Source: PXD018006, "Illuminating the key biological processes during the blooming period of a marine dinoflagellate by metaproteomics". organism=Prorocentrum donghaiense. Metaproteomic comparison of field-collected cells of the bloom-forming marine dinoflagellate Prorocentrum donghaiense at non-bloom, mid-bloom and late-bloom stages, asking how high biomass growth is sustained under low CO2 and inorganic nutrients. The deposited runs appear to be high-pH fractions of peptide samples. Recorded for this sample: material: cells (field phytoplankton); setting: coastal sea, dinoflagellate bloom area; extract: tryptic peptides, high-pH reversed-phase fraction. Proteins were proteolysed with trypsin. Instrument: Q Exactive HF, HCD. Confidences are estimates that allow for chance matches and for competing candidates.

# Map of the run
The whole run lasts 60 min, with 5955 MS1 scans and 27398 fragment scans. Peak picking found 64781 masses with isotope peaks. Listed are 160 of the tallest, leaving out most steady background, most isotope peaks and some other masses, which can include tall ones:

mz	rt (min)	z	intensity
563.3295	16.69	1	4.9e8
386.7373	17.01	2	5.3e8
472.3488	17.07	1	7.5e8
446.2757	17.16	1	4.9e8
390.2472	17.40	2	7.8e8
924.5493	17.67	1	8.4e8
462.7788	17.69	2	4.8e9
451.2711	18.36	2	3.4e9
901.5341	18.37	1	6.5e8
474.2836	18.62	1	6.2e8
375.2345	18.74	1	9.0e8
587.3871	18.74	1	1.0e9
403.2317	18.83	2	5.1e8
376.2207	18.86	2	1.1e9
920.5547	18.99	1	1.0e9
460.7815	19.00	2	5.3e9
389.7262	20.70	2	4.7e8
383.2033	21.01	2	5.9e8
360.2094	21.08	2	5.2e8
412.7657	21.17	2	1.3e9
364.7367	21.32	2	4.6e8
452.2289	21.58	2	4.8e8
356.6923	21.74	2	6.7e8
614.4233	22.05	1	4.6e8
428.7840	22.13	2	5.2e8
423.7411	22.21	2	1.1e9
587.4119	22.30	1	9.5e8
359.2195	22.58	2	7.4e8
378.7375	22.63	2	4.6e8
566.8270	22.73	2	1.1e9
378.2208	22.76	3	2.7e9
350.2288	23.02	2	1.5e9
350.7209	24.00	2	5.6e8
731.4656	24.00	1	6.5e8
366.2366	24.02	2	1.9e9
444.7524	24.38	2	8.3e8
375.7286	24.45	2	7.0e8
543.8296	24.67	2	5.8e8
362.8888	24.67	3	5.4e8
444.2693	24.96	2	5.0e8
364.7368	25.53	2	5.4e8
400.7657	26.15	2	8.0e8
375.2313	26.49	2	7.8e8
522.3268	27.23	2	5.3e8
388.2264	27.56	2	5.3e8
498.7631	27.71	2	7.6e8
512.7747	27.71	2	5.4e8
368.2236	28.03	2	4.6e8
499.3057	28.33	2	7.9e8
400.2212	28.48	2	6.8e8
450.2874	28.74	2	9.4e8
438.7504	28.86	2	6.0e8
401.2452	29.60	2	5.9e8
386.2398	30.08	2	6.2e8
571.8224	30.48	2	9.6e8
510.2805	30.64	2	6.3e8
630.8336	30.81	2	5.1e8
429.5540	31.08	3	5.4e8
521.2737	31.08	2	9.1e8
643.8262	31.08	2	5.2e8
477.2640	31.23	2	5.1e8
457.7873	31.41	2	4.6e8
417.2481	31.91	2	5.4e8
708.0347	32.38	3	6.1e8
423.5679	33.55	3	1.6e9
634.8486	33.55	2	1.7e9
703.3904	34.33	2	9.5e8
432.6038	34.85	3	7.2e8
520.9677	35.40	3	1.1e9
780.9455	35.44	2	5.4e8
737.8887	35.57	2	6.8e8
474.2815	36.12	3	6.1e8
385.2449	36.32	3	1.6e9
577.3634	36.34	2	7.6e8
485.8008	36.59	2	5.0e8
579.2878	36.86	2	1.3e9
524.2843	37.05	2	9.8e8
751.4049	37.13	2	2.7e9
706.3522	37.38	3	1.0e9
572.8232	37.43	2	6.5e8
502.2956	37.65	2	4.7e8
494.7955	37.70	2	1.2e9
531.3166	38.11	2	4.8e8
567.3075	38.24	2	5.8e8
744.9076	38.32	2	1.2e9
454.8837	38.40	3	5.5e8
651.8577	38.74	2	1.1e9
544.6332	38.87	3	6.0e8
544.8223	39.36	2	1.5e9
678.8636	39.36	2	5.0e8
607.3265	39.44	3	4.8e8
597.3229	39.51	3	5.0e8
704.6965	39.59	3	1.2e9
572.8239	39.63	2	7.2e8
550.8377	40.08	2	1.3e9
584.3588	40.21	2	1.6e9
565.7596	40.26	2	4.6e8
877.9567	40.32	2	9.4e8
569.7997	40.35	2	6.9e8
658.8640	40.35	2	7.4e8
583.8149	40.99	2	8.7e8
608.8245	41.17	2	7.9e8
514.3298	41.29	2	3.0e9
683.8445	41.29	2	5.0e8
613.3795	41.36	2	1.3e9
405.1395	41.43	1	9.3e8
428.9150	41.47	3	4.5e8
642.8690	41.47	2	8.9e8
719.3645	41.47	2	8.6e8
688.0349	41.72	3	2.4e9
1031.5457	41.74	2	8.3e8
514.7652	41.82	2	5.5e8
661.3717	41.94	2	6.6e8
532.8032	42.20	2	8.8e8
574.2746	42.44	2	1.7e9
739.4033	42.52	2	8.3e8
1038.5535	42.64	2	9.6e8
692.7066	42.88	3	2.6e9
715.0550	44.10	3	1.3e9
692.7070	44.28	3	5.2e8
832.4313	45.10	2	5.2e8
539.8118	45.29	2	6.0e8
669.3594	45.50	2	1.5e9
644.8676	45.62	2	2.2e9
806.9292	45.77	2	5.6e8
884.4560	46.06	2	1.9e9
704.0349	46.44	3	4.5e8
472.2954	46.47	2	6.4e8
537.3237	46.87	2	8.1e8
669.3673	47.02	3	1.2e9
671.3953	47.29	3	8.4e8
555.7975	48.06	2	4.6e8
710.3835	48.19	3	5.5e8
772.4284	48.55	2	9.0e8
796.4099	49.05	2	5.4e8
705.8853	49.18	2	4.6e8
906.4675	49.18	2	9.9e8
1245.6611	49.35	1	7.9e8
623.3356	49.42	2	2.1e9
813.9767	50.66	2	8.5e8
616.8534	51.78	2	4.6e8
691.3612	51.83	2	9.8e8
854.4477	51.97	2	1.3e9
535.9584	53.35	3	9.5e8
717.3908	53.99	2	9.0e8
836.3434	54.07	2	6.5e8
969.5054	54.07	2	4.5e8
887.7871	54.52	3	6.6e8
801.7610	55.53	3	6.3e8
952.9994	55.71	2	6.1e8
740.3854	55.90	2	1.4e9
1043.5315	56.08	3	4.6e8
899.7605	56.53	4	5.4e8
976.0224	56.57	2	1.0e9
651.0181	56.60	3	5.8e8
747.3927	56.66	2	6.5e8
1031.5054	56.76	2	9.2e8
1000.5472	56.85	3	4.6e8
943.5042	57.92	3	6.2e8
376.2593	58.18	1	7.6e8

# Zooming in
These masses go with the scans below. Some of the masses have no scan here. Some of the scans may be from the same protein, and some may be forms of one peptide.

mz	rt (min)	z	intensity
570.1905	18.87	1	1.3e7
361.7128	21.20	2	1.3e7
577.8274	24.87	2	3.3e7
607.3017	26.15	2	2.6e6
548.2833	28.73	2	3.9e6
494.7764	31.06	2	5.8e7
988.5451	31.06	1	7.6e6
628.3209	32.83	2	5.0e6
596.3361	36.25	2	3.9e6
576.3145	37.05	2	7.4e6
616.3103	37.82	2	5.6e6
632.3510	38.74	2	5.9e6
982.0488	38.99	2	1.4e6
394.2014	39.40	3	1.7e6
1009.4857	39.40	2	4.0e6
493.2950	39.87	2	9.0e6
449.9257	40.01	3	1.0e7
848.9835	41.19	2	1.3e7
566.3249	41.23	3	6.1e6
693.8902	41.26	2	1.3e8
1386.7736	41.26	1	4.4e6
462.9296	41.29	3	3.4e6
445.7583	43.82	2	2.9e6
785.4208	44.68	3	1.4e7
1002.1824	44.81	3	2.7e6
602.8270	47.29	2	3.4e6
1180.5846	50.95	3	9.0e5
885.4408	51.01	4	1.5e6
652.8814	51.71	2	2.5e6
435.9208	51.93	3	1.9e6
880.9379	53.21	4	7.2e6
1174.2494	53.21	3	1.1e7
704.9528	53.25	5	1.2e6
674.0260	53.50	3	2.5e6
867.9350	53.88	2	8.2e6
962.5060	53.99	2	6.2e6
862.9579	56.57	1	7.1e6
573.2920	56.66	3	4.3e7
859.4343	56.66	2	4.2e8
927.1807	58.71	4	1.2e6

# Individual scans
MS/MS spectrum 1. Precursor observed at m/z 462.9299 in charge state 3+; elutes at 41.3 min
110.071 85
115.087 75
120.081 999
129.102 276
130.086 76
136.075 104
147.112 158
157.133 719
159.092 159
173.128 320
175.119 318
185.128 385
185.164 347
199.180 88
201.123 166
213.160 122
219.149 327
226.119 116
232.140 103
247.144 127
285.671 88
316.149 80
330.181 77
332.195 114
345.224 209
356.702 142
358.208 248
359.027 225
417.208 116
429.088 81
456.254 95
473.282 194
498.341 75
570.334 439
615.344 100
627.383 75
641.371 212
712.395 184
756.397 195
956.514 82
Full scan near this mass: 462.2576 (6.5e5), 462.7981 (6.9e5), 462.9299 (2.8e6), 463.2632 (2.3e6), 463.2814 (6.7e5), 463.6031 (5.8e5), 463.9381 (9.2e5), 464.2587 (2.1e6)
Ion assignments:
mz,ion
120.081,immonium F
157.133,a_2
173.128,internal VT-CO
175.119,y_1
185.128,b_2
201.123,internal VT
219.149,internal FV-CO
226.119,internal PQ
232.140,y_2
247.144,internal FV
285.671,y_5++
316.149,internal TVD
332.195,b_3
345.224,y_3
456.254,y_4-NH3
473.282,y_4
570.334,y_5
641.371,y_6
756.397,y_7
956.514,y_9
Rank 1: ALFVTVDAPQLGR
Posterior probability: 0.99
From: Uncharacterized protein (PCOR1329_LOCUS51021, A0ABN9URZ7, Prorocentrum cordatum)

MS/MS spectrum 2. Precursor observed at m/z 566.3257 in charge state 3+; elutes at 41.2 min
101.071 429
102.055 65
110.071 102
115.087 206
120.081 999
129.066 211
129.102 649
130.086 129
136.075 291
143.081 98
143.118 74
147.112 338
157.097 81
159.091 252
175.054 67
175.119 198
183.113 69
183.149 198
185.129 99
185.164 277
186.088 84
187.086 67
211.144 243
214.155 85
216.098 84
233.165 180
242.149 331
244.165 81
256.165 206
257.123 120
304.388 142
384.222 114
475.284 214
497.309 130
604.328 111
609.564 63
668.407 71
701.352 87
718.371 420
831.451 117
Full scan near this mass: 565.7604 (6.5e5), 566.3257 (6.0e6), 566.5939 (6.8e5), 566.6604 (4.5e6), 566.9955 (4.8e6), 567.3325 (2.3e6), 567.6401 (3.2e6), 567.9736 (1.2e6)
Ion assignments:
mz,ion
101.071,immonium Q
102.055,immonium E
115.087,a_2
129.102,y_1-H2O
130.086,y_1-NH3
143.081,b_2
147.112,y_1
242.149,internal IAG
256.165,b_3
257.123,internal AGQ
384.222,b_4
475.284,y_4
497.309,b_5
604.328,y_5
718.371,y_6
831.451,y_7
Rank 1: AALQIIAGQLNESQIK
Posterior probability: 0.99
From: Calmodulin (PCOR1329_LOCUS17204, A0ABN9R383, Prorocentrum cordatum)

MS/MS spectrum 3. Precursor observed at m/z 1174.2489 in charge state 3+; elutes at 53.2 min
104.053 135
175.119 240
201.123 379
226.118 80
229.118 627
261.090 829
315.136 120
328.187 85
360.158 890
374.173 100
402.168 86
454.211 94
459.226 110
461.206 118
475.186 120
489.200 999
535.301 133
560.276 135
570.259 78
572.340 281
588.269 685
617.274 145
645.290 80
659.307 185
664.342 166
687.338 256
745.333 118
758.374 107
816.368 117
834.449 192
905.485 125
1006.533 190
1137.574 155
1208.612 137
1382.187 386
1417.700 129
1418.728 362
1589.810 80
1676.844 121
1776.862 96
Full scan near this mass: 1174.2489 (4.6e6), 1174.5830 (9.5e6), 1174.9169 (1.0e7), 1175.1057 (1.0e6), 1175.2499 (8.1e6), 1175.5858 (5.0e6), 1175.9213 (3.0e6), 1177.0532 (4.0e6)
Ion assignments:
mz,ion
104.053,immonium M
175.119,y_1
201.123,a_2
226.118,internal PAG
229.118,b_2
261.090,internal ME
328.187,internal EVV
360.158,b_3
374.173,internal IME
454.211,internal PAGPM
459.226,internal MEVV
461.206,a_4
489.200,b_4
535.301,y_4
560.276,a_5
570.259,b_5-H2O
588.269,b_5
617.274,internal PAGPMY
664.342,y_5
687.338,b_6
758.374,b_7
834.449,y_7
905.485,y_8
1006.533,y_9
1137.574,y_10
1208.612,y_11
1382.187,y_27++
1417.700,y_28++
1589.810,y_15
1676.844,y_16
Rank 1: DIMEVVAPAGPMYQAGTLSGNPLAMTAGIETMKR
Posterior probability: 0.99
From: glutamate-1-semialdehyde 2,1-aminomutase (PCOR1329_LOCUS13405, A0ABN9QQ86, Prorocentrum cordatum)

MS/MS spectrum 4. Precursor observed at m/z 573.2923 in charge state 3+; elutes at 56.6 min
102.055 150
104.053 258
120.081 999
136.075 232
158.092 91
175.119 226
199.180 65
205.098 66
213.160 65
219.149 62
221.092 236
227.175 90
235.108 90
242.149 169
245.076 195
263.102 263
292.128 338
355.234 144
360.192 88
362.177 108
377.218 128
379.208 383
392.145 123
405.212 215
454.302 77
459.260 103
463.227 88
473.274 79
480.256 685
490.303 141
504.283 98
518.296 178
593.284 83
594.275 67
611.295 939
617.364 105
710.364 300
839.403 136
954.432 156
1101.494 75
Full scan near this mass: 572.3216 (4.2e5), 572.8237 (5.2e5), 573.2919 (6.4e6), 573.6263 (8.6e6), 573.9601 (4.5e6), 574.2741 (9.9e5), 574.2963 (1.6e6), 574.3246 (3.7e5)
Ion assignments:
mz,ion
102.055,immonium E
104.053,immonium M
120.081,immonium F
136.075,immonium Y
158.092,y_1-NH3
175.119,y_1
199.180,internal LL-CO
205.098,internal GF
213.160,internal LV
221.092,b_2
227.175,internal LL
235.108,internal FD-CO
242.149,internal GAL
245.076,internal DE
263.102,internal FD
292.128,b_3
355.234,internal GALL
377.218,a_4
379.208,y_3
392.145,internal FDE
405.212,b_4
463.227,y_4-NH3
480.256,y_4
490.303,a_5
518.296,b_5
593.284,y_5-H2O
611.295,y_5
617.364,b_6
710.364,y_6
839.403,y_7
954.432,y_8
1101.494,y_9
Rank 1: YGALLVFDEVMTGFR
Posterior probability: 0.99
From: glutamate-1-semialdehyde 2,1-aminomutase (PCOR1329_LOCUS13405, A0ABN9QQ86, Prorocentrum cordatum)

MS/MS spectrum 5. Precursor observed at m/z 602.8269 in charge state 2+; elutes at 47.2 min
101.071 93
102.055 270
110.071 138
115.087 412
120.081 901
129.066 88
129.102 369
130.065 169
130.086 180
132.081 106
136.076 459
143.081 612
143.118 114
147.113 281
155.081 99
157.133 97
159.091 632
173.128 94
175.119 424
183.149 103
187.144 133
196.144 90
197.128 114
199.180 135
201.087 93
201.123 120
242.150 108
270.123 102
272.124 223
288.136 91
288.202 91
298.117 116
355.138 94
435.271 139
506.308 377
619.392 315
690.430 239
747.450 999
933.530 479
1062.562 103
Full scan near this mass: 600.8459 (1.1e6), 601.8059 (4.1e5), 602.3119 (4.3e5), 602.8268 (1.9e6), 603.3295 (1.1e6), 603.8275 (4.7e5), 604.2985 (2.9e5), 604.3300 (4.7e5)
Ion assignments:
mz,ion
101.071,internal GA-CO
102.055,immonium E
115.087,a_2
120.081,immonium F
129.066,internal GA
143.081,b_2
159.091,immonium W
175.119,y_1
201.087,internal AE
242.150,internal GAI
272.124,b_3
288.202,y_2
435.271,y_3
506.308,y_4
619.392,y_5
690.430,y_6
747.450,y_7
933.530,y_8
1062.562,y_9
Rank 1: AAEWGAIAFIR
Posterior probability: 0.99
From: PPPDE domain-containing protein (PCOR1329_LOCUS23990, A0ABN9S130, Prorocentrum cordatum)

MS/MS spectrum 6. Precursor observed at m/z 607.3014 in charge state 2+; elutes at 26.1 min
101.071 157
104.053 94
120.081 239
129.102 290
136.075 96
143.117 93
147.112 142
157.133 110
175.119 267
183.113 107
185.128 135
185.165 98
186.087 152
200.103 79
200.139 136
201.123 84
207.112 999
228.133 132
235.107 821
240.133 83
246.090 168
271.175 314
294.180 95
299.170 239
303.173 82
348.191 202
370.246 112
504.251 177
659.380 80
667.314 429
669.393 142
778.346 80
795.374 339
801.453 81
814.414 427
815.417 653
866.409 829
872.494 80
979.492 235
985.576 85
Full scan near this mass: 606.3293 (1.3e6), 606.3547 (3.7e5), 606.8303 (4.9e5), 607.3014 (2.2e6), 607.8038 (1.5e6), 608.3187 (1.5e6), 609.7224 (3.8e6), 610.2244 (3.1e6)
Ion assignments:
mz,ion
101.071,immonium Q
120.081,immonium F
136.075,immonium Y
157.133,internal IA-CO
175.119,y_1
185.128,internal IA
200.103,internal AQ
207.112,a_2
235.107,b_2
303.173,y_3
348.191,b_3
504.251,y_5
667.314,y_6
778.346,y_7-NH3
795.374,y_7
866.409,y_8
979.492,y_9
Rank 1: SFIAQYNSGAR
Posterior probability: 0.99
From: Uncharacterized protein (PCOR1329_LOCUS9678, A0ABN9QBW7, Prorocentrum cordatum)

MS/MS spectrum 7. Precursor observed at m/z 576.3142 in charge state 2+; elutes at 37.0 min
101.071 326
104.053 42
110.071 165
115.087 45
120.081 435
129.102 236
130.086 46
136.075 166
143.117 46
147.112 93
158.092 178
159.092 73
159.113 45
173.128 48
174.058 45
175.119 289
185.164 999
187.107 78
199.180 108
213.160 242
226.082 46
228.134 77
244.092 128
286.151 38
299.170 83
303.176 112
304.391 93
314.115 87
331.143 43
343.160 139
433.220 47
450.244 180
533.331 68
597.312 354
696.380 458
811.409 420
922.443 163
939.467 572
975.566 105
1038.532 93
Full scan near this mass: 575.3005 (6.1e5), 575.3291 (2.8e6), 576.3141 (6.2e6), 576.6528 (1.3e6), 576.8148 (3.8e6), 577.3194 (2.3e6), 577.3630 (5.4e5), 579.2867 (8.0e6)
Ion assignments:
mz,ion
101.071,immonium Q
120.081,immonium F
158.092,y_1-NH3
175.119,y_1
185.164,a_2
213.160,b_2
228.134,internal VQ
244.092,internal QD
286.151,y_2-NH3
303.176,y_2
343.160,internal VQD
433.220,y_3-NH3
450.244,y_3
597.312,y_4
696.380,y_5
811.409,y_6
922.443,y_7-NH3
939.467,y_7
1038.532,y_8
Rank 1: IVQDVFFQR
Posterior probability: 0.99
From: DNA2/NAM7 helicase-like C-terminal domain-containing protein (PCOR1329_LOCUS57938, A0ABN9VK38, Prorocentrum cordatum)

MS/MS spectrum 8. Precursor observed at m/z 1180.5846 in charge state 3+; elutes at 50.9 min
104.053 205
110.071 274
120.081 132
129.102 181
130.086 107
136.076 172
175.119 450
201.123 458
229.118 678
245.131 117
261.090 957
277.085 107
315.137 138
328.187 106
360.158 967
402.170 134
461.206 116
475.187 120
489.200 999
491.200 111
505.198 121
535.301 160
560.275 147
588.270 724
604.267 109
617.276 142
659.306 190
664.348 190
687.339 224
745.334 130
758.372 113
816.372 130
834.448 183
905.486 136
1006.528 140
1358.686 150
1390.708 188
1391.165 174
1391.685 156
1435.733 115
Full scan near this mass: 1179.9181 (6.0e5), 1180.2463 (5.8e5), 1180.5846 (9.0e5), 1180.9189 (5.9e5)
Ion assignments:
mz,ion
104.053,immonium M
136.076,immonium Y
175.119,y_1
201.123,a_2
229.118,b_2
245.131,internal IM
261.090,internal ME
328.187,internal EVV
360.158,b_3
461.206,a_4
489.200,b_4
535.301,y_4
560.275,a_5
588.270,b_5
617.276,internal PAGPMY
664.348,y_5
687.339,b_6
758.372,b_7
834.448,y_7
905.486,y_8
1006.528,y_9
Rank 1: DIMEVVAPAGPMYQAGTLSGNPLAM[Oxidation]TAGIETMKR at M+3
Posterior probability: 0.45
Alternatives: DIMEVVAPAGPM[Oxidation]YQAGTLSGNPLAMTAGIETMKR at M+3 (0.35)
From: glutamate-1-semialdehyde 2,1-aminomutase (PCOR1329_LOCUS13405, A0ABN9QQ86, Prorocentrum cordatum), if the peptide is right

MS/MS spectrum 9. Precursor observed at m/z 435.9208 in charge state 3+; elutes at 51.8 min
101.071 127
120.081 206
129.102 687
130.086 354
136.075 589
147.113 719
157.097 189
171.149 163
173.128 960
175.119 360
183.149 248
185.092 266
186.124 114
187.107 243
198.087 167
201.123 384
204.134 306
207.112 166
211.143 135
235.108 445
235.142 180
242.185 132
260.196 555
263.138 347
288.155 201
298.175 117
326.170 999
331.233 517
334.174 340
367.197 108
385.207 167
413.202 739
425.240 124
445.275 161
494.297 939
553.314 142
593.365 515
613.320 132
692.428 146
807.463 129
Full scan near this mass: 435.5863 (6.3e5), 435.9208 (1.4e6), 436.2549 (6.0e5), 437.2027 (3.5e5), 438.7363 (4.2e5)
Ion assignments:
mz,ion
129.102,y_1-H2O
130.086,y_1-NH3
136.075,immonium Y
147.113,y_1
157.097,internal SP-CO
173.128,a_2
183.149,internal PL-CO
185.092,internal SP
187.107,internal VS
201.123,b_2
207.112,internal YA-CO
211.143,internal PL
235.108,internal YA
235.142,internal VY-CO
242.185,y_2-H2O
260.196,y_2
263.138,internal VY
288.155,b_3
298.175,internal SPL
326.170,internal PLD
331.233,y_3
334.174,internal VYA
367.197,b_4-H2O
385.207,b_4
413.202,internal SPLD
425.240,internal PLDV
494.297,y_4
593.365,y_5
613.320,b_6
692.428,y_6
807.463,y_7
Rank 1: TVSPLDVVYALK at M+1
Posterior probability: 0.99
From: a variant or close relative of Histone H4 (PMIC02512_LOCUS3209, A0A7S2X4X7, Prorocentrum micans)

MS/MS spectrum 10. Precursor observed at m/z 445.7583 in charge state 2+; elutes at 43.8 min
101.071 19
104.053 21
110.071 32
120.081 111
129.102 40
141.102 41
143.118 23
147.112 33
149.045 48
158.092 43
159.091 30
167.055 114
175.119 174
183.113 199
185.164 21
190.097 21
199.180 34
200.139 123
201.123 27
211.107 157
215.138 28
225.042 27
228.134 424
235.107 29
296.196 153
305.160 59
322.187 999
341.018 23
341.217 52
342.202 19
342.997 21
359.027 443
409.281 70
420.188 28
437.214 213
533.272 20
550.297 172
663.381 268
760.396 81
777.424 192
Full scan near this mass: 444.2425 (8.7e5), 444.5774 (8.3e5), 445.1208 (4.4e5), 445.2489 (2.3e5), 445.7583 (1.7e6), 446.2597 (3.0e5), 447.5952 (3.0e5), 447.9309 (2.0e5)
Ion assignments: nothing assigned
Rank 1: no confident match

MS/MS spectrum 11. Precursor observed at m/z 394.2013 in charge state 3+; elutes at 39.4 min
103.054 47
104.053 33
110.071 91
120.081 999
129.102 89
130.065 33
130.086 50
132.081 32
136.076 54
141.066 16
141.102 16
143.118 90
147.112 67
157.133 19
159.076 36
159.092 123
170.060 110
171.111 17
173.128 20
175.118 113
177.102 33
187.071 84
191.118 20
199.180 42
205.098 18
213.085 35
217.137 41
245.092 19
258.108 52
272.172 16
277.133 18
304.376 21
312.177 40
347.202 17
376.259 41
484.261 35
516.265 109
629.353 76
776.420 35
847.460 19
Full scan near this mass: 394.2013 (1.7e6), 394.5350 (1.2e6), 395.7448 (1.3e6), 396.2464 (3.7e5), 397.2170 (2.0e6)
Ion assignments:
mz,ion
110.071,immonium H
120.081,immonium F
143.118,internal LG-CO
159.076,internal GE-CO
171.111,internal LG
175.118,y_1
177.102,a_2
187.071,internal GE
205.098,b_2
258.108,internal GEA
516.265,y_4
629.353,y_5
776.420,y_6
847.460,y_7
Rank 1: FGEAFLGHFR
Posterior probability: 0.99
From: Dynamin N-terminal domain-containing protein (PCOR1329_LOCUS26069, A0ABN9S376, Prorocentrum cordatum)

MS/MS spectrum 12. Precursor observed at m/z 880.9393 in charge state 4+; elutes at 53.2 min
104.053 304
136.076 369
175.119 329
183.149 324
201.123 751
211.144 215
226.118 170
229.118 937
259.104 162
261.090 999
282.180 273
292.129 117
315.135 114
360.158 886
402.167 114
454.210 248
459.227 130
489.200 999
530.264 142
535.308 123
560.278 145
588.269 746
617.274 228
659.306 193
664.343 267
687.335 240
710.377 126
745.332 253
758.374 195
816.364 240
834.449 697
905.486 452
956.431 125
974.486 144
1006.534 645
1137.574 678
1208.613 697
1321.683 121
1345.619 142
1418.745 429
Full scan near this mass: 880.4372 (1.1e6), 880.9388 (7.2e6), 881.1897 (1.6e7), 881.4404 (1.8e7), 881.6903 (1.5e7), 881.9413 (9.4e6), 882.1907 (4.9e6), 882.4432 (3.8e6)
The same neutral mass as scan 3, in a different charge state and at about the same time. The peaks in common include scan 3's b_7, y_1, y_5, y_7, y_8, y_9, y_10 and y_11.
Ion assignments:
mz,ion
104.053,immonium M
136.076,immonium Y
175.119,y_1
183.149,internal PL-CO
201.123,a_2
211.144,internal PL
226.118,internal PAG
229.118,b_2
259.104,internal SGN
261.090,internal ME
282.180,internal PLA
292.129,internal YQ
360.158,b_3
454.210,internal PAGPM
459.227,internal MEVV
489.200,b_4
560.278,a_5
588.269,b_5
617.274,internal PAGPMY
664.343,y_5
687.335,b_6
758.374,b_7
834.449,y_7
905.486,y_8
1006.534,y_9
1137.574,y_10
1208.613,y_11
1321.683,y_12
1418.745,y_13
Rank 1: DIMEVVAPAGPMYQAGTLSGNPLAMTAGIETMKR
Posterior probability: 0.99
From: glutamate-1-semialdehyde 2,1-aminomutase (PCOR1329_LOCUS13405, A0ABN9QQ86, Prorocentrum cordatum)

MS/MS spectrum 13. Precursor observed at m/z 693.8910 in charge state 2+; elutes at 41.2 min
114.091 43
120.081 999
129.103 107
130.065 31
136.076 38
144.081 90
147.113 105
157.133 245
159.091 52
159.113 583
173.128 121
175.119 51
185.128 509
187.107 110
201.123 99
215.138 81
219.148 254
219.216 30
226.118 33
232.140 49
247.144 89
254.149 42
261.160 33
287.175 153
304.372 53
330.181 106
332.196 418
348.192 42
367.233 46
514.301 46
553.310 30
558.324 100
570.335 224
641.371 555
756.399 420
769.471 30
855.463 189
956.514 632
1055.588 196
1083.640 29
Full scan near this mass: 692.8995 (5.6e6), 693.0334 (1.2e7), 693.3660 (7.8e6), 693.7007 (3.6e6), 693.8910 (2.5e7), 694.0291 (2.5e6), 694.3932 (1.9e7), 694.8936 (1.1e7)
Same neutral mass as scan 1, at another charge and at about the same time. Recurring here: that scan's b_2, b_3, y_1, y_2, y_5, y_6, y_7 and y_9.
Ion assignments:
mz,ion
120.081,immonium F
157.133,a_2
173.128,internal VT-CO
175.119,y_1
185.128,b_2
201.123,internal VT
219.148,internal FV-CO
226.118,internal PQ
232.140,y_2
247.144,internal FV
261.160,internal LF
330.181,internal FVT-H2O
332.196,b_3
348.192,internal FVT
514.301,b_5-H2O
553.310,y_5-NH3
570.335,y_5
641.371,y_6
756.399,y_7
855.463,y_8
956.514,y_9
1055.588,y_10
Rank 1: ALFVTVDAPQLGR
Posterior probability: 0.99
From: Uncharacterized protein (PCOR1329_LOCUS51021, A0ABN9URZ7, Prorocentrum cordatum)

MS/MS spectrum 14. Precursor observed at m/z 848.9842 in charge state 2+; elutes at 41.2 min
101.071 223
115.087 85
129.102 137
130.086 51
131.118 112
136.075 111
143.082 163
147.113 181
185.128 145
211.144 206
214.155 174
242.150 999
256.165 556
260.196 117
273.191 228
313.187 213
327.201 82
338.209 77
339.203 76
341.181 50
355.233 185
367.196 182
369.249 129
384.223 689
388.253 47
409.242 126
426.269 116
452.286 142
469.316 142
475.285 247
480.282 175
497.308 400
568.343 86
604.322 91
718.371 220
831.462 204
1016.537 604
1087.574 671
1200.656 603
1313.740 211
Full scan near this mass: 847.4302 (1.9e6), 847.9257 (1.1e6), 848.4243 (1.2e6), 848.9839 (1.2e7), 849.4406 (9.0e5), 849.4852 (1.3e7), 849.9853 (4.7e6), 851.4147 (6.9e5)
The same neutral mass as scan 2, in a different charge state and at about the same time. The peaks in common include that scan's b_3, b_4, b_5, y_1, y_4, y_5, y_6 and y_7.
Ion assignments:
mz,ion
101.071,immonium Q
115.087,a_2
129.102,y_1-H2O
130.086,y_1-NH3
143.082,b_2
147.113,y_1
185.128,internal AL
214.155,internal LQ-CO
242.150,internal LQ
256.165,b_3
260.196,y_2
313.187,internal ALQ
355.233,internal LQI
367.196,b_4-NH3
384.223,b_4
388.253,y_3
426.269,internal ALQI
469.316,a_5
475.285,y_4
480.282,b_5-NH3
497.308,b_5
604.322,y_5
718.371,y_6
831.462,y_7
1016.537,y_9
1087.574,y_10
1200.656,y_11
1313.740,y_12
Rank 1: AALQIIAGQLNESQIK
Posterior probability: 0.99
From: Calmodulin (PCOR1329_LOCUS17204, A0ABN9R383, Prorocentrum cordatum)

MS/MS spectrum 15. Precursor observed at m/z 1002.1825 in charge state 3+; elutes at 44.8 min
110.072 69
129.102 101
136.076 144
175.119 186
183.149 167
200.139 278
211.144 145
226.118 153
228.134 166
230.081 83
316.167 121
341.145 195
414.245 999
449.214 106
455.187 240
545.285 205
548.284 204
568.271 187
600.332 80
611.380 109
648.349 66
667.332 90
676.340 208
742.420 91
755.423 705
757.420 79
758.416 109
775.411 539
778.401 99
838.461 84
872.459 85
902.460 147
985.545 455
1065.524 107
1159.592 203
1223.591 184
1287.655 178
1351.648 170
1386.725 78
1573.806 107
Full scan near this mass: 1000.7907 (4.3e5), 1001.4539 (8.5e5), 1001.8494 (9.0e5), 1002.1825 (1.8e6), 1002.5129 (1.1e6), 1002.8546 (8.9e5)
Ion assignments: nothing assigned
Rank 1: not identified

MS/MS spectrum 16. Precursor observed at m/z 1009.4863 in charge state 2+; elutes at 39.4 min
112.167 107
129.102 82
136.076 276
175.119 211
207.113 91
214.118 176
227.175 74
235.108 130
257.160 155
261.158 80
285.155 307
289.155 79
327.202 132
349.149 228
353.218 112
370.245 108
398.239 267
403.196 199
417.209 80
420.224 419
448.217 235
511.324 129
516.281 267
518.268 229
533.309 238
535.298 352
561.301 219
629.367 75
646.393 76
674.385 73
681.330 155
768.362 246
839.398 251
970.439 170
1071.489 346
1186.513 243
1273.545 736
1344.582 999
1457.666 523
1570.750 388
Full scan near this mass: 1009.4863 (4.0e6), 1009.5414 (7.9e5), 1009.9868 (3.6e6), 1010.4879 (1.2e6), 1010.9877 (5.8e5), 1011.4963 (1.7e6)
Ion assignments:
mz,ion
136.076,immonium Y
175.119,y_1
207.113,a_2
214.118,internal GGV
227.175,internal LL
235.108,b_2
285.155,internal AGGV
327.202,internal GGVL
349.149,b_4
420.224,a_5
448.217,b_5
518.268,y_5
533.309,a_6
561.301,b_6
646.393,a_7
674.385,b_7
681.330,y_6
768.362,y_7
839.398,y_8
1273.545,y_12
1344.582,y_13
1457.666,y_14
1570.750,y_15
Rank 1: YAGGVLLAADTM[Oxidation]ASYGSQAR
Posterior probability: 0.99
From: Proteasome subunit beta (PCOR1329_LOCUS13675, A0ABN9QP63, Prorocentrum cordatum)

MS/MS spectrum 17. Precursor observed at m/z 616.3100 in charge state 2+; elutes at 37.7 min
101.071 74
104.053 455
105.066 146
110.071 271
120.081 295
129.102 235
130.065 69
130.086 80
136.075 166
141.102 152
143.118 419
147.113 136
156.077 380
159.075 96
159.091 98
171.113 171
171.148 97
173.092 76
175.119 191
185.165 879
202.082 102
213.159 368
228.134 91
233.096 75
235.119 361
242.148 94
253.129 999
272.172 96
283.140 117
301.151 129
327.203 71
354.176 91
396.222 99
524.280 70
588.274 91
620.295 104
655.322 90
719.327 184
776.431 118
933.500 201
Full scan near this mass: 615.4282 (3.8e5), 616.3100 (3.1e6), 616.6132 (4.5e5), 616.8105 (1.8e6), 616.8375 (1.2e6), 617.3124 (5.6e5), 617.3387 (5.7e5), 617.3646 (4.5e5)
Ion assignments:
mz,ion
104.053,immonium M
110.071,immonium H
120.081,immonium F
156.077,y_1
185.165,a_2
202.082,internal NS
213.159,b_2
228.134,internal LN
235.119,y_2-H2O
253.129,y_2
283.140,internal NSV-H2O
301.151,internal NSV
327.203,b_3
354.176,y_3
396.222,b_4-H2O
588.274,y_5
719.327,y_6
Rank 1: VLNSVMSFTPH
Posterior probability: 0.99
From: PA domain-containing protein (PCOR1329_LOCUS59625, A0ABN9VN85, Prorocentrum cordatum)

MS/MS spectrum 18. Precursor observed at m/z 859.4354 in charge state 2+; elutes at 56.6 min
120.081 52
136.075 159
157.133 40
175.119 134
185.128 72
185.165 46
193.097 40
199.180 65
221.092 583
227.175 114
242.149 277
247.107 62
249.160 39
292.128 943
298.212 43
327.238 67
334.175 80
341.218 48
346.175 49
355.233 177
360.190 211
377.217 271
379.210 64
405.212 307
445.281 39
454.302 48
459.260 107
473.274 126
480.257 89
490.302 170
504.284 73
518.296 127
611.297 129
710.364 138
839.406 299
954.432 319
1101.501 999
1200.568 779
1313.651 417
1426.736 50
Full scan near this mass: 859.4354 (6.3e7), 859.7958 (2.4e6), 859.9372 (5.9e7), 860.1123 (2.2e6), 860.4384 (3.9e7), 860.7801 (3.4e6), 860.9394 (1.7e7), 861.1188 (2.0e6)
Same neutral mass as scan 4, in a different charge state and at about the same time. Recurring here: scan 4's y_1, y_3, y_4, y_5, y_6, y_7, y_8 and y_9.
Ion assignments:
mz,ion
120.081,immonium F
136.075,immonium Y
157.133,internal AL-CO
175.119,y_1
185.128,internal AL
193.097,a_2
199.180,internal LL-CO
221.092,b_2
227.175,internal LL
242.149,internal GAL
292.128,b_3
298.212,internal ALL
355.233,internal GALL
377.217,a_4
379.210,y_3
405.212,b_4
480.257,y_4
490.302,a_5
518.296,b_5
611.297,y_5
710.364,y_6
839.406,y_7
954.432,y_8
1101.501,y_9
1200.568,y_10
1313.651,y_11
1426.736,y_12
Rank 1: YGALLVFDEVMTGFR
Posterior probability: 0.99
From: glutamate-1-semialdehyde 2,1-aminomutase (PCOR1329_LOCUS13405, A0ABN9QQ86, Prorocentrum cordatum)

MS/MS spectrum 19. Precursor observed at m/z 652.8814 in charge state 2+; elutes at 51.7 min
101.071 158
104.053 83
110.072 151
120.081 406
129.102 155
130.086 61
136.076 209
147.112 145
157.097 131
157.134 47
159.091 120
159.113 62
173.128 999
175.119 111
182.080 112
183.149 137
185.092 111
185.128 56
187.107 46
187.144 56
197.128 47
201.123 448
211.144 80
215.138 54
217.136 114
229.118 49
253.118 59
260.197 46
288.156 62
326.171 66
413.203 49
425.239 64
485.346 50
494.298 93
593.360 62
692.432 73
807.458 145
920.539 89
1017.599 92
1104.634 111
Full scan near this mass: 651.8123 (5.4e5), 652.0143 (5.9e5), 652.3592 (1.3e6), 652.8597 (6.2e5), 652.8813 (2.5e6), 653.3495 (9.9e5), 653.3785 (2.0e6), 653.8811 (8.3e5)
Ion assignments:
mz,ion
129.102,y_1-H2O
130.086,y_1-NH3
136.076,immonium Y
147.112,y_1
157.097,internal SP-CO
157.134,internal AL-CO
159.113,internal VS-CO
173.128,a_2
183.149,internal PL-CO
185.092,internal SP
185.128,internal AL
187.107,internal VS
201.123,b_2
211.144,internal PL
229.118,internal LD
260.197,y_2
288.156,b_3
326.171,internal PLD
413.203,internal SPLD
425.239,internal PLDV
494.298,y_4
593.360,y_5
692.432,y_6
807.458,y_7
920.539,y_8
1017.599,y_9
1104.634,y_10
Rank 1: TVSPLDVVYALK
Posterior probability: 0.90
From: a variant or close relative of Histone H4 (PMIC02512_LOCUS3209, A0A7S2X4X7, Prorocentrum micans)

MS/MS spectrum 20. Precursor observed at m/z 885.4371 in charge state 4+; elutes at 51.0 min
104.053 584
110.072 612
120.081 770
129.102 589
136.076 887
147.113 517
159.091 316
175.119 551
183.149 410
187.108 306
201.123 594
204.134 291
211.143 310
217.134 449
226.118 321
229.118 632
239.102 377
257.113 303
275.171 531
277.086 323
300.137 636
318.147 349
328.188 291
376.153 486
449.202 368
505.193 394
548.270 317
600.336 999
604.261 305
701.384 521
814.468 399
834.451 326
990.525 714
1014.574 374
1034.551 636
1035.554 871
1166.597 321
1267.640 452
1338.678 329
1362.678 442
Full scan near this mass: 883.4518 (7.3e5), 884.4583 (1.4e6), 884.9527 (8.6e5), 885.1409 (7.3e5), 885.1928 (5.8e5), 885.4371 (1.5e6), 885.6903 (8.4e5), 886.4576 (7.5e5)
Ion assignments:
mz,ion
104.053,immonium M
136.076,immonium Y
175.119,y_1
201.123,a_2
226.118,internal PAG
229.118,b_2
328.188,internal EVV
376.153,b_3
505.193,b_4
604.261,b_5
834.451,y_7
Rank 1: DIM[Oxidation]EVVAPAGPMYQAGTLSGNPLAMTAGIETMKR at M+2
Posterior probability: 0.50
Alternatives: DIM[Oxidation]EVVAPAGPMYQAGTLSGN[Deamidated]PLAMTAGIETMKR at M+1 (0.10)
From: glutamate-1-semialdehyde 2,1-aminomutase (PCOR1329_LOCUS13405, A0ABN9QQ86, Prorocentrum cordatum), if the peptide is right

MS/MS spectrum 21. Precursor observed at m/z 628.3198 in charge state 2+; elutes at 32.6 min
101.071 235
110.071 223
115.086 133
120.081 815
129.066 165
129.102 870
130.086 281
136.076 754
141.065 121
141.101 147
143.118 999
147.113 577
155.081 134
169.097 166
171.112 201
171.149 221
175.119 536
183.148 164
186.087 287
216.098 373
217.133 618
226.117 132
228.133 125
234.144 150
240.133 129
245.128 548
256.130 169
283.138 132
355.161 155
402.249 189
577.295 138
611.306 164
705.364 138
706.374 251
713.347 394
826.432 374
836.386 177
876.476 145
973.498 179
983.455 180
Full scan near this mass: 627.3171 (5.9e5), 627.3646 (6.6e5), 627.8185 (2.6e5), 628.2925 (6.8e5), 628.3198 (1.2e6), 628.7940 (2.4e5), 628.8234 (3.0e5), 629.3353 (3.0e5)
Ion assignments:
mz,ion
120.081,immonium F
129.102,y_1-H2O
130.086,y_1-NH3
136.076,immonium Y
147.113,y_1
186.087,b_3
226.117,internal GAP
234.144,y_2
283.138,b_4
713.347,y_7
826.432,y_8
973.498,y_9
Rank 1: GGAPFISAYSASK
Posterior probability: 0.99
From: Ketoreductase domain-containing protein (PCOR1329_LOCUS58396, A0ABN9VJS7, Prorocentrum cordatum)

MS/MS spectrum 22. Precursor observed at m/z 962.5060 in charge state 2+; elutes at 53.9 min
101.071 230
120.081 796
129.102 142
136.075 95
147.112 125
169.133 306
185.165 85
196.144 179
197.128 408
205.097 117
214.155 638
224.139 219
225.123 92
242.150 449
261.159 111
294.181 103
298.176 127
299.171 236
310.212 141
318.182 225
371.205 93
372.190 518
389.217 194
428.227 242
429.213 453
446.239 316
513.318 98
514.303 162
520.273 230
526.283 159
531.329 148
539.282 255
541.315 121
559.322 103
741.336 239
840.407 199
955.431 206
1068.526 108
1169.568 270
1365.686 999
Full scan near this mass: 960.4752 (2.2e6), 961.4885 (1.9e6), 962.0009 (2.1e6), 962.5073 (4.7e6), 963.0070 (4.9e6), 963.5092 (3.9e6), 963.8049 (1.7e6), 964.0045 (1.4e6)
Ion assignments: nothing assigned
Rank 1: unidentified

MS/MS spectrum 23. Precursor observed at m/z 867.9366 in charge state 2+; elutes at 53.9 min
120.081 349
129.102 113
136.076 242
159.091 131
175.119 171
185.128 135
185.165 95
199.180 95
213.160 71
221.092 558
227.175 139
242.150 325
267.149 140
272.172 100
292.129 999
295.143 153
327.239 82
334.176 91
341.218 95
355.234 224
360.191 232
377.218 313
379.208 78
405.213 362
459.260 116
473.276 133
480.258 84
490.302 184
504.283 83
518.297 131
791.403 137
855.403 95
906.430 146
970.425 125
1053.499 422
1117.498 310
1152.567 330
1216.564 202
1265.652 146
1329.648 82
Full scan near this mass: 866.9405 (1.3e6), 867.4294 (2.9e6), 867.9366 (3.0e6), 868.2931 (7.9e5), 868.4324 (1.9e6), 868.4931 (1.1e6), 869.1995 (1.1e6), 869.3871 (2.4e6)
Ion assignments:
mz,ion
120.081,immonium F
136.076,immonium Y
175.119,y_1
185.128,internal AL
185.165,internal LV-CO
199.180,internal LL-CO
213.160,internal LV
221.092,b_2
227.175,internal LL
242.150,internal GAL
292.129,b_3
355.234,internal GALL
377.218,a_4
379.208,y_3
405.213,b_4
480.258,y_4
490.302,a_5
518.297,b_5
791.403,y_7-CH4SO
855.403,y_7
906.430,y_8-CH4SO
970.425,y_8
1053.499,y_9-CH4SO
1117.498,y_9
1152.567,y_10-CH4SO
1216.564,y_10
1265.652,y_11-CH4SO
1329.648,y_11
Rank 1: YGALLVFDEVM[Oxidation]TGFR at M+1
Posterior probability: 0.99
From: glutamate-1-semialdehyde 2,1-aminomutase (PCOR1329_LOCUS13405, A0ABN9QQ86, Prorocentrum cordatum)

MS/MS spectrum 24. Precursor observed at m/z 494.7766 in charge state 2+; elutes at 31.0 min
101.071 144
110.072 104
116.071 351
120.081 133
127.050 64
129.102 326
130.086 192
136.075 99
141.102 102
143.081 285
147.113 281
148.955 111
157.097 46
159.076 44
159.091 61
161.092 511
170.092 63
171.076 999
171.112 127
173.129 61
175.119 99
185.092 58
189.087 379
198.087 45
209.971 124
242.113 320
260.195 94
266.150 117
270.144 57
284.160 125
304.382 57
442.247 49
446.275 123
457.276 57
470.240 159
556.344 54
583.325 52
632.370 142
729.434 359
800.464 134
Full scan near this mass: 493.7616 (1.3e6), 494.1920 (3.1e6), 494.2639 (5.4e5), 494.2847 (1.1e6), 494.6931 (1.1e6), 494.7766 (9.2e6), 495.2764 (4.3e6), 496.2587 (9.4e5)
Ion assignments:
mz,ion
129.102,y_1-H2O
130.086,y_1-NH3
147.113,y_1
157.097,internal PS-CO
159.076,internal SA
159.091,immonium W
161.092,a_2
171.076,b_2-H2O
185.092,internal PS
189.087,b_2
242.113,b_3-H2O
260.195,y_2
266.150,internal PSV-H2O
284.160,internal PSV
446.275,y_3
470.240,internal PSVW
583.325,internal PSVWI
632.370,y_5
729.434,y_6
800.464,y_7
Rank 1: TSAPSVWIK
Posterior probability: 0.99
From: Glutaredoxin domain-containing protein (PCOR1329_LOCUS29647, A0ABN9SHX6, Prorocentrum cordatum)

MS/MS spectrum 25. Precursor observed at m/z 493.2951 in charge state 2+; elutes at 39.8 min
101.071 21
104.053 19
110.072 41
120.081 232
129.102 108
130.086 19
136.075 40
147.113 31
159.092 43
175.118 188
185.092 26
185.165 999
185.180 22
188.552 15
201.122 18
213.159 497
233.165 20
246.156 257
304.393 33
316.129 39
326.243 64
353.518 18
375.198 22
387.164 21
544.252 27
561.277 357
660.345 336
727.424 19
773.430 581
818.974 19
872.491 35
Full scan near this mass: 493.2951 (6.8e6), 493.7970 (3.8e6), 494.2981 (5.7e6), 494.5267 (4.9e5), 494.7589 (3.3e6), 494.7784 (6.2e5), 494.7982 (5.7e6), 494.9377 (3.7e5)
Ion assignments:
mz,ion
159.092,immonium W
175.118,y_1
185.165,a_2
213.159,b_2
246.156,y_2
316.129,internal WE
326.243,b_3
375.198,y_3
387.164,internal WEA
544.252,y_4-NH3
561.277,y_4
660.345,y_5
773.430,y_6
872.491,y_7
Rank 1: LVIVWEAR
Posterior probability: 0.99
From: Serine-threonine kinase receptor-associated protein (PCOR1329_LOCUS68983, A0ABN9WSL4, Prorocentrum cordatum)

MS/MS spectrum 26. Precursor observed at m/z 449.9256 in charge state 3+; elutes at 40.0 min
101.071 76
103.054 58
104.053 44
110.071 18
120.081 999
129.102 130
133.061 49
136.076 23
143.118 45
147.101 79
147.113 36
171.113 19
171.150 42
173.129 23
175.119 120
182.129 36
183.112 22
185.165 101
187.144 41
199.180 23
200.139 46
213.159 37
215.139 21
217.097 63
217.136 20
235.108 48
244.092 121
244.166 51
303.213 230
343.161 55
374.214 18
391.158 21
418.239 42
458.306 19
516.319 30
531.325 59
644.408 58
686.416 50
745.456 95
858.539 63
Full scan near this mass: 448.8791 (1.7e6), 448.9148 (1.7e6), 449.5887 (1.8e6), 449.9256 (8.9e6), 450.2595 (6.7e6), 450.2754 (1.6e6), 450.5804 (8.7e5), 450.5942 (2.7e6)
Ion assignments:
mz,ion
101.071,immonium Q
120.081,immonium F
175.119,y_1
185.165,internal VL-CO
187.144,internal LT-CO
213.159,internal VL
215.139,internal LT
235.108,a_2
244.092,internal DQ
303.213,y_2
343.161,internal DQV
391.158,b_3
418.239,y_3
531.325,y_4
644.408,y_5
745.456,y_6
858.539,y_7
Rank 1: FDQVLTLLDKR
Posterior probability: 0.99
From: GPN-loop GTPase (PCOR1329_LOCUS11362, A0ABN9QII4, Prorocentrum cordatum)

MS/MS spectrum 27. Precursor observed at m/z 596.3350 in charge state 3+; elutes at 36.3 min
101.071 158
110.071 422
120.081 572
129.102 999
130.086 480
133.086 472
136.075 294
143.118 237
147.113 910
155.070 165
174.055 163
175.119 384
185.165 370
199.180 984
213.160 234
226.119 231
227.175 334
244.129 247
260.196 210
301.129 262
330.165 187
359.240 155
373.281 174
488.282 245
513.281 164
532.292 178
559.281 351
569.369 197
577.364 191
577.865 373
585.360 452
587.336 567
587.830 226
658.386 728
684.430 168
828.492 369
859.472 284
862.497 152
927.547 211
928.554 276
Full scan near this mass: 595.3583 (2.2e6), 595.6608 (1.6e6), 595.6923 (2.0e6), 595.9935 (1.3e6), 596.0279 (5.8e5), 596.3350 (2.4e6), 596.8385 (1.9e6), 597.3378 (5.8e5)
Ion assignments:
mz,ion
101.071,immonium Q
110.071,immonium H
136.075,immonium Y
175.119,y_1
301.129,b_2
359.240,y_3
488.282,y_4
513.281,b_4
658.386,y_6
828.492,y_8
Rank 1: HYIVTGGTQGLGLEIAR at M+2
Posterior probability: 0.90
From: Ketoreductase domain-containing protein (PCOR1329_LOCUS58396, A0ABN9VJS7, Prorocentrum cordatum)

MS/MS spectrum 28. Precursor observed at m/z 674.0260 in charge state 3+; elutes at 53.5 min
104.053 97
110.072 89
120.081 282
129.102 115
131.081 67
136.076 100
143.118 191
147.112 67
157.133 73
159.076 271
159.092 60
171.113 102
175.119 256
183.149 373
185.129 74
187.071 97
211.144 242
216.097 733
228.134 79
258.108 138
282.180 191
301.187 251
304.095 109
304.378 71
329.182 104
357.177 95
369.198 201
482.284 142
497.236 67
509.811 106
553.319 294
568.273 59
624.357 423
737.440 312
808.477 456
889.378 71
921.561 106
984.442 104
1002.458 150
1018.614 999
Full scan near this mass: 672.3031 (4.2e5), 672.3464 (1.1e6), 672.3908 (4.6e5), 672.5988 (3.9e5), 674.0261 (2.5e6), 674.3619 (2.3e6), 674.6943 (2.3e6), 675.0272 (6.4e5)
Ion assignments:
mz,ion
104.053,immonium M
110.072,immonium H
131.081,a_2
143.118,internal GL-CO
157.133,internal LA-CO
159.076,b_2
171.113,internal GL
175.119,y_1
183.149,internal LP-CO
185.129,internal LA
187.071,internal GE
211.144,internal LP
216.097,b_3
228.134,internal GGL
258.108,internal GEA
282.180,internal PLA
301.187,a_4
304.095,internal MDG
329.182,b_4
357.177,internal GLGE
369.198,y_3
482.284,y_4
497.236,b_6-H2O
509.811,y_10++
553.319,y_5
568.273,b_7-H2O
624.357,y_6
737.440,y_7
808.477,y_8
889.378,b_10
921.561,y_9
984.442,b_11-H2O
1002.458,b_11
1018.614,y_10
Rank 1: TGGLGEAMDGLPLALAALGHR
Posterior probability: 0.75

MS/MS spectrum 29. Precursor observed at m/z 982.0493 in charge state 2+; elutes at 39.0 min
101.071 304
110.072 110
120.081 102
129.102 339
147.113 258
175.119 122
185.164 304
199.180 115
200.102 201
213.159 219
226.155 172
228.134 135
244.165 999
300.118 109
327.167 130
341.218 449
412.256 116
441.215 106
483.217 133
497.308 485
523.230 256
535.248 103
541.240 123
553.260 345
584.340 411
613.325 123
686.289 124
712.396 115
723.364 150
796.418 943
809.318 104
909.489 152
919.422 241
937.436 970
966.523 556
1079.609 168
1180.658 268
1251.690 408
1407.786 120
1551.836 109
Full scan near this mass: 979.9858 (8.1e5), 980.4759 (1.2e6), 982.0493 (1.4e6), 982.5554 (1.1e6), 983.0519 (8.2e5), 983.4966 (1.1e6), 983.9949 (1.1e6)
Ion assignments:
mz,ion
101.071,immonium Q
129.102,y_1-H2O
147.113,y_1
185.164,a_2
200.102,internal QA
213.159,b_2
226.155,y_2-H2O
228.134,internal VQ
244.165,y_2
300.118,internal PDS
341.218,b_3
412.256,b_4
497.308,y_5
553.260,internal PDSPGV
584.340,y_6
613.325,b_7
712.396,b_8
796.418,y_8
966.523,y_10
1079.609,y_11
1180.658,y_12
1251.690,y_13
1407.786,y_15
1551.836,y_17
Rank 1: LVQAGSGVATLGLPDSPGVPK
Posterior probability: 0.99
From: glutamate-1-semialdehyde 2,1-aminomutase (PCOR1329_LOCUS13405, A0ABN9QQ86, Prorocentrum cordatum)

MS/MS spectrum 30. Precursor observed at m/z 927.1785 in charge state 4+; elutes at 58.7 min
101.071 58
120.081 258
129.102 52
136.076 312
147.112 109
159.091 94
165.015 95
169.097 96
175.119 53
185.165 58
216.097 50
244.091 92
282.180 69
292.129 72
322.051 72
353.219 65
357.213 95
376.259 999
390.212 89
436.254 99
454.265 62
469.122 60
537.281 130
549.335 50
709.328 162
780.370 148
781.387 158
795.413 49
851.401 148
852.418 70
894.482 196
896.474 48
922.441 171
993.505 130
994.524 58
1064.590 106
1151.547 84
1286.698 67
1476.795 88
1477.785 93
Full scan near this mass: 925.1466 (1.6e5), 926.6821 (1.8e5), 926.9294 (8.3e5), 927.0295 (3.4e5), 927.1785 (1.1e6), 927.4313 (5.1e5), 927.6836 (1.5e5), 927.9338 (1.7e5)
Ion assignments: nothing assigned
Rank 1: no peptide assigned

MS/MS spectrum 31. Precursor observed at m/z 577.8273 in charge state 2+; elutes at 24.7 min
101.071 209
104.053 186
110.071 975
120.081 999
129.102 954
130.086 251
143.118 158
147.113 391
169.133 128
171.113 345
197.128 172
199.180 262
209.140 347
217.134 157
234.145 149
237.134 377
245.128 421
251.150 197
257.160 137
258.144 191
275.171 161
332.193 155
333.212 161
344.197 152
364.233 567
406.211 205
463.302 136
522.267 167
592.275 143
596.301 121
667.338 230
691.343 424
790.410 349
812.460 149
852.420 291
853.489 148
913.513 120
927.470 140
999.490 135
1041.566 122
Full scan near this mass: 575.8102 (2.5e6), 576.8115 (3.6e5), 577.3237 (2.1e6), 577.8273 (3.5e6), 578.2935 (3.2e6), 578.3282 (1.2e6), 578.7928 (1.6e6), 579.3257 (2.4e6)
Ion assignments:
mz,ion
101.071,immonium Q
104.053,immonium M
110.071,immonium H
129.102,y_1-H2O
130.086,y_1-NH3
147.113,y_1
199.180,a_2
257.160,y_2-H2O
258.144,y_2-NH3
275.171,y_2
364.233,b_3
406.211,y_3
463.302,b_4
592.275,y_5
691.343,y_6
790.410,y_7
927.470,y_8
Rank 1: ILHVVADMQK at M+1
Posterior probability: 0.90
From: Uncharacterized protein (PCOR1329_LOCUS12796, A0ABN9QMV6, Prorocentrum cordatum)

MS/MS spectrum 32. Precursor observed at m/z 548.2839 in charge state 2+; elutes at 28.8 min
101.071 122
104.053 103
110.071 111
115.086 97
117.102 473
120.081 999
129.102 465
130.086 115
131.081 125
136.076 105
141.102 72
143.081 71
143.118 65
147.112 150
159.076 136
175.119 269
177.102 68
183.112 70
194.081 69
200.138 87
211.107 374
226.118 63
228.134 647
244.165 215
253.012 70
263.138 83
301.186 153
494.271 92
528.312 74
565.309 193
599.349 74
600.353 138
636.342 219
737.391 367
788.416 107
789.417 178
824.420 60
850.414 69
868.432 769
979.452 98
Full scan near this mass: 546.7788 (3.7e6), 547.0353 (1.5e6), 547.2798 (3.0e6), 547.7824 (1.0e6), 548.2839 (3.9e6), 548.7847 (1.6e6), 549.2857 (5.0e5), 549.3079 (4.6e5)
Ion assignments:
mz,ion
101.071,immonium Q
104.053,immonium M
115.086,internal AA-CO
120.081,immonium F
143.081,internal AA
175.119,y_1
200.138,a_2
211.107,b_2-NH3
228.134,b_2
494.271,y_4
565.309,y_5
636.342,y_6
737.391,y_7
850.414,y_8-H2O
868.432,y_8
Rank 1: VQMTAAAFTR
Posterior probability: 0.99
From: Inositol hexakisphosphate and diphosphoinositol-pentakisphosphate kinase (PCOR1329_LOCUS8121, A0ABN9Q8V7, Prorocentrum cordatum)

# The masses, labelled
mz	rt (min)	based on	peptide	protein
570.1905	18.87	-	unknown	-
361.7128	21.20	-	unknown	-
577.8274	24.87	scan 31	ILHVVADMQK at M+1	Uncharacterized protein (A0ABN9QMV6)
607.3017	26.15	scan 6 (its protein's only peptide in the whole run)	SFIAQYNSGAR	Uncharacterized protein (A0ABN9QBW7) (rests on one peptide)
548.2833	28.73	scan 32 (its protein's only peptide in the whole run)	VQMTAAAFTR	Inositol hexakisphosphate and diphosphoinositol-pentakisphosphate kinase (A0ABN9Q8V7) (rests on one peptide)
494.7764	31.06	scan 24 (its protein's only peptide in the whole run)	TSAPSVWIK	Glutaredoxin domain-containing protein (A0ABN9SHX6) (rests on one peptide)
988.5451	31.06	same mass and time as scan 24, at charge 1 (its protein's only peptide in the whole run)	TSAPSVWIK	Glutaredoxin domain-containing protein (A0ABN9SHX6) (rests on one peptide)
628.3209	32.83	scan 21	GGAPFISAYSASK	Ketoreductase domain-containing protein (A0ABN9VJS7)
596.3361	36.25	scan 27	HYIVTGGTQGLGLEIAR at M+2	Ketoreductase domain-containing protein (A0ABN9VJS7)
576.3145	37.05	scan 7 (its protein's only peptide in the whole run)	IVQDVFFQR	DNA2/NAM7 helicase-like C-terminal domain-containing protein (A0ABN9VK38) (rests on one peptide)
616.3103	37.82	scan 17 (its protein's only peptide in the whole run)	VLNSVMSFTPH	PA domain-containing protein (A0ABN9VN85) (rests on one peptide)
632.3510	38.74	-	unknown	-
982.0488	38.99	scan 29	LVQAGSGVATLGLPDSPGVPK	glutamate-1-semialdehyde 2,1-aminomutase (A0ABN9QQ86)
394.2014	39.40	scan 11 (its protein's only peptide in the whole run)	FGEAFLGHFR	Dynamin N-terminal domain-containing protein (A0ABN9S376) (rests on one peptide)
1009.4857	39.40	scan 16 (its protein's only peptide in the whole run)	YAGGVLLAADTM[Oxidation]ASYGSQAR	Proteasome subunit beta (A0ABN9QP63) (rests on one peptide)
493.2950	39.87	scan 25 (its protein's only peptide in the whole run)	LVIVWEAR	Serine-threonine kinase receptor-associated protein (A0ABN9WSL4) (rests on one peptide)
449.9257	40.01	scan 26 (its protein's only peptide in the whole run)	FDQVLTLLDKR	GPN-loop GTPase (A0ABN9QII4) (rests on one peptide)
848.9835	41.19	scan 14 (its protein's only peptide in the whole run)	AALQIIAGQLNESQIK	Calmodulin (A0ABN9R383) (rests on one peptide)
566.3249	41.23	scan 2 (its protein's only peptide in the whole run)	AALQIIAGQLNESQIK	Calmodulin (A0ABN9R383) (rests on one peptide)
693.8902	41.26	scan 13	ALFVTVDAPQLGR	Uncharacterized protein (A0ABN9URZ7)
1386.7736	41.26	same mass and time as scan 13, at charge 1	ALFVTVDAPQLGR	Uncharacterized protein (A0ABN9URZ7)
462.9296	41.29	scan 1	ALFVTVDAPQLGR	Uncharacterized protein (A0ABN9URZ7)
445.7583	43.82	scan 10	unknown	-
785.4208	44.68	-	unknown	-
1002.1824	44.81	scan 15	unknown	-
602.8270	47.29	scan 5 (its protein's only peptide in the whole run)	AAEWGAIAFIR	PPPDE domain-containing protein (A0ABN9S130) (rests on one peptide)
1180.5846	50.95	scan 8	DIMEVVAPAGPMYQAGTLSGNPLAM[Oxidation]TAGIETMKR at M+3 (only a guess)	glutamate-1-semialdehyde 2,1-aminomutase (A0ABN9QQ86), if the peptide is right
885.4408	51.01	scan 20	DIM[Oxidation]EVVAPAGPMYQAGTLSGNPLAMTAGIETMKR at M+2 (only a guess)	glutamate-1-semialdehyde 2,1-aminomutase (A0ABN9QQ86), if the peptide is right
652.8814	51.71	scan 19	TVSPLDVVYALK	a variant or close relative of Histone H4 (A0A7S2X4X7)
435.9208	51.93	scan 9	TVSPLDVVYALK at M+1	a variant or close relative of Histone H4 (A0A7S2X4X7)
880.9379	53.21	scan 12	DIMEVVAPAGPMYQAGTLSGNPLAMTAGIETMKR	glutamate-1-semialdehyde 2,1-aminomutase (A0ABN9QQ86)
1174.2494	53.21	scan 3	DIMEVVAPAGPMYQAGTLSGNPLAMTAGIETMKR	glutamate-1-semialdehyde 2,1-aminomutase (A0ABN9QQ86)
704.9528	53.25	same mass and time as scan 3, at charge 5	DIMEVVAPAGPMYQAGTLSGNPLAMTAGIETMKR	glutamate-1-semialdehyde 2,1-aminomutase (A0ABN9QQ86)
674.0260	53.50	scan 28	TGGLGEAMDGLPLALAALGHR (uncertain)	-
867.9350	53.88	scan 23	YGALLVFDEVM[Oxidation]TGFR at M+1	glutamate-1-semialdehyde 2,1-aminomutase (A0ABN9QQ86)
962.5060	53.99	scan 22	unknown	-
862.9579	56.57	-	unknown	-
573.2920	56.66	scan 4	YGALLVFDEVMTGFR	glutamate-1-semialdehyde 2,1-aminomutase (A0ABN9QQ86)
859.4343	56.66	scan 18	YGALLVFDEVMTGFR	glutamate-1-semialdehyde 2,1-aminomutase (A0ABN9QQ86)
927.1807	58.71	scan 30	unknown	-

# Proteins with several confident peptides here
- Scans 3, 4, 12, 18, 23 and 29: 3 peptides of glutamate-1-semialdehyde 2,1-aminomutase (PCOR1329_LOCUS13405, A0ABN9QQ86, Prorocentrum cordatum). These scans cover residues 244-264, 322-336 and 373-406 of its 517 residues. Scans 8 and 20 may belong here too.
- Scans 21 and 27: 2 peptides of Ketoreductase domain-containing protein (PCOR1329_LOCUS58396, A0ABN9VJS7, Prorocentrum cordatum). These scans cover residues 22-38 and 164-176 of its 282 residues.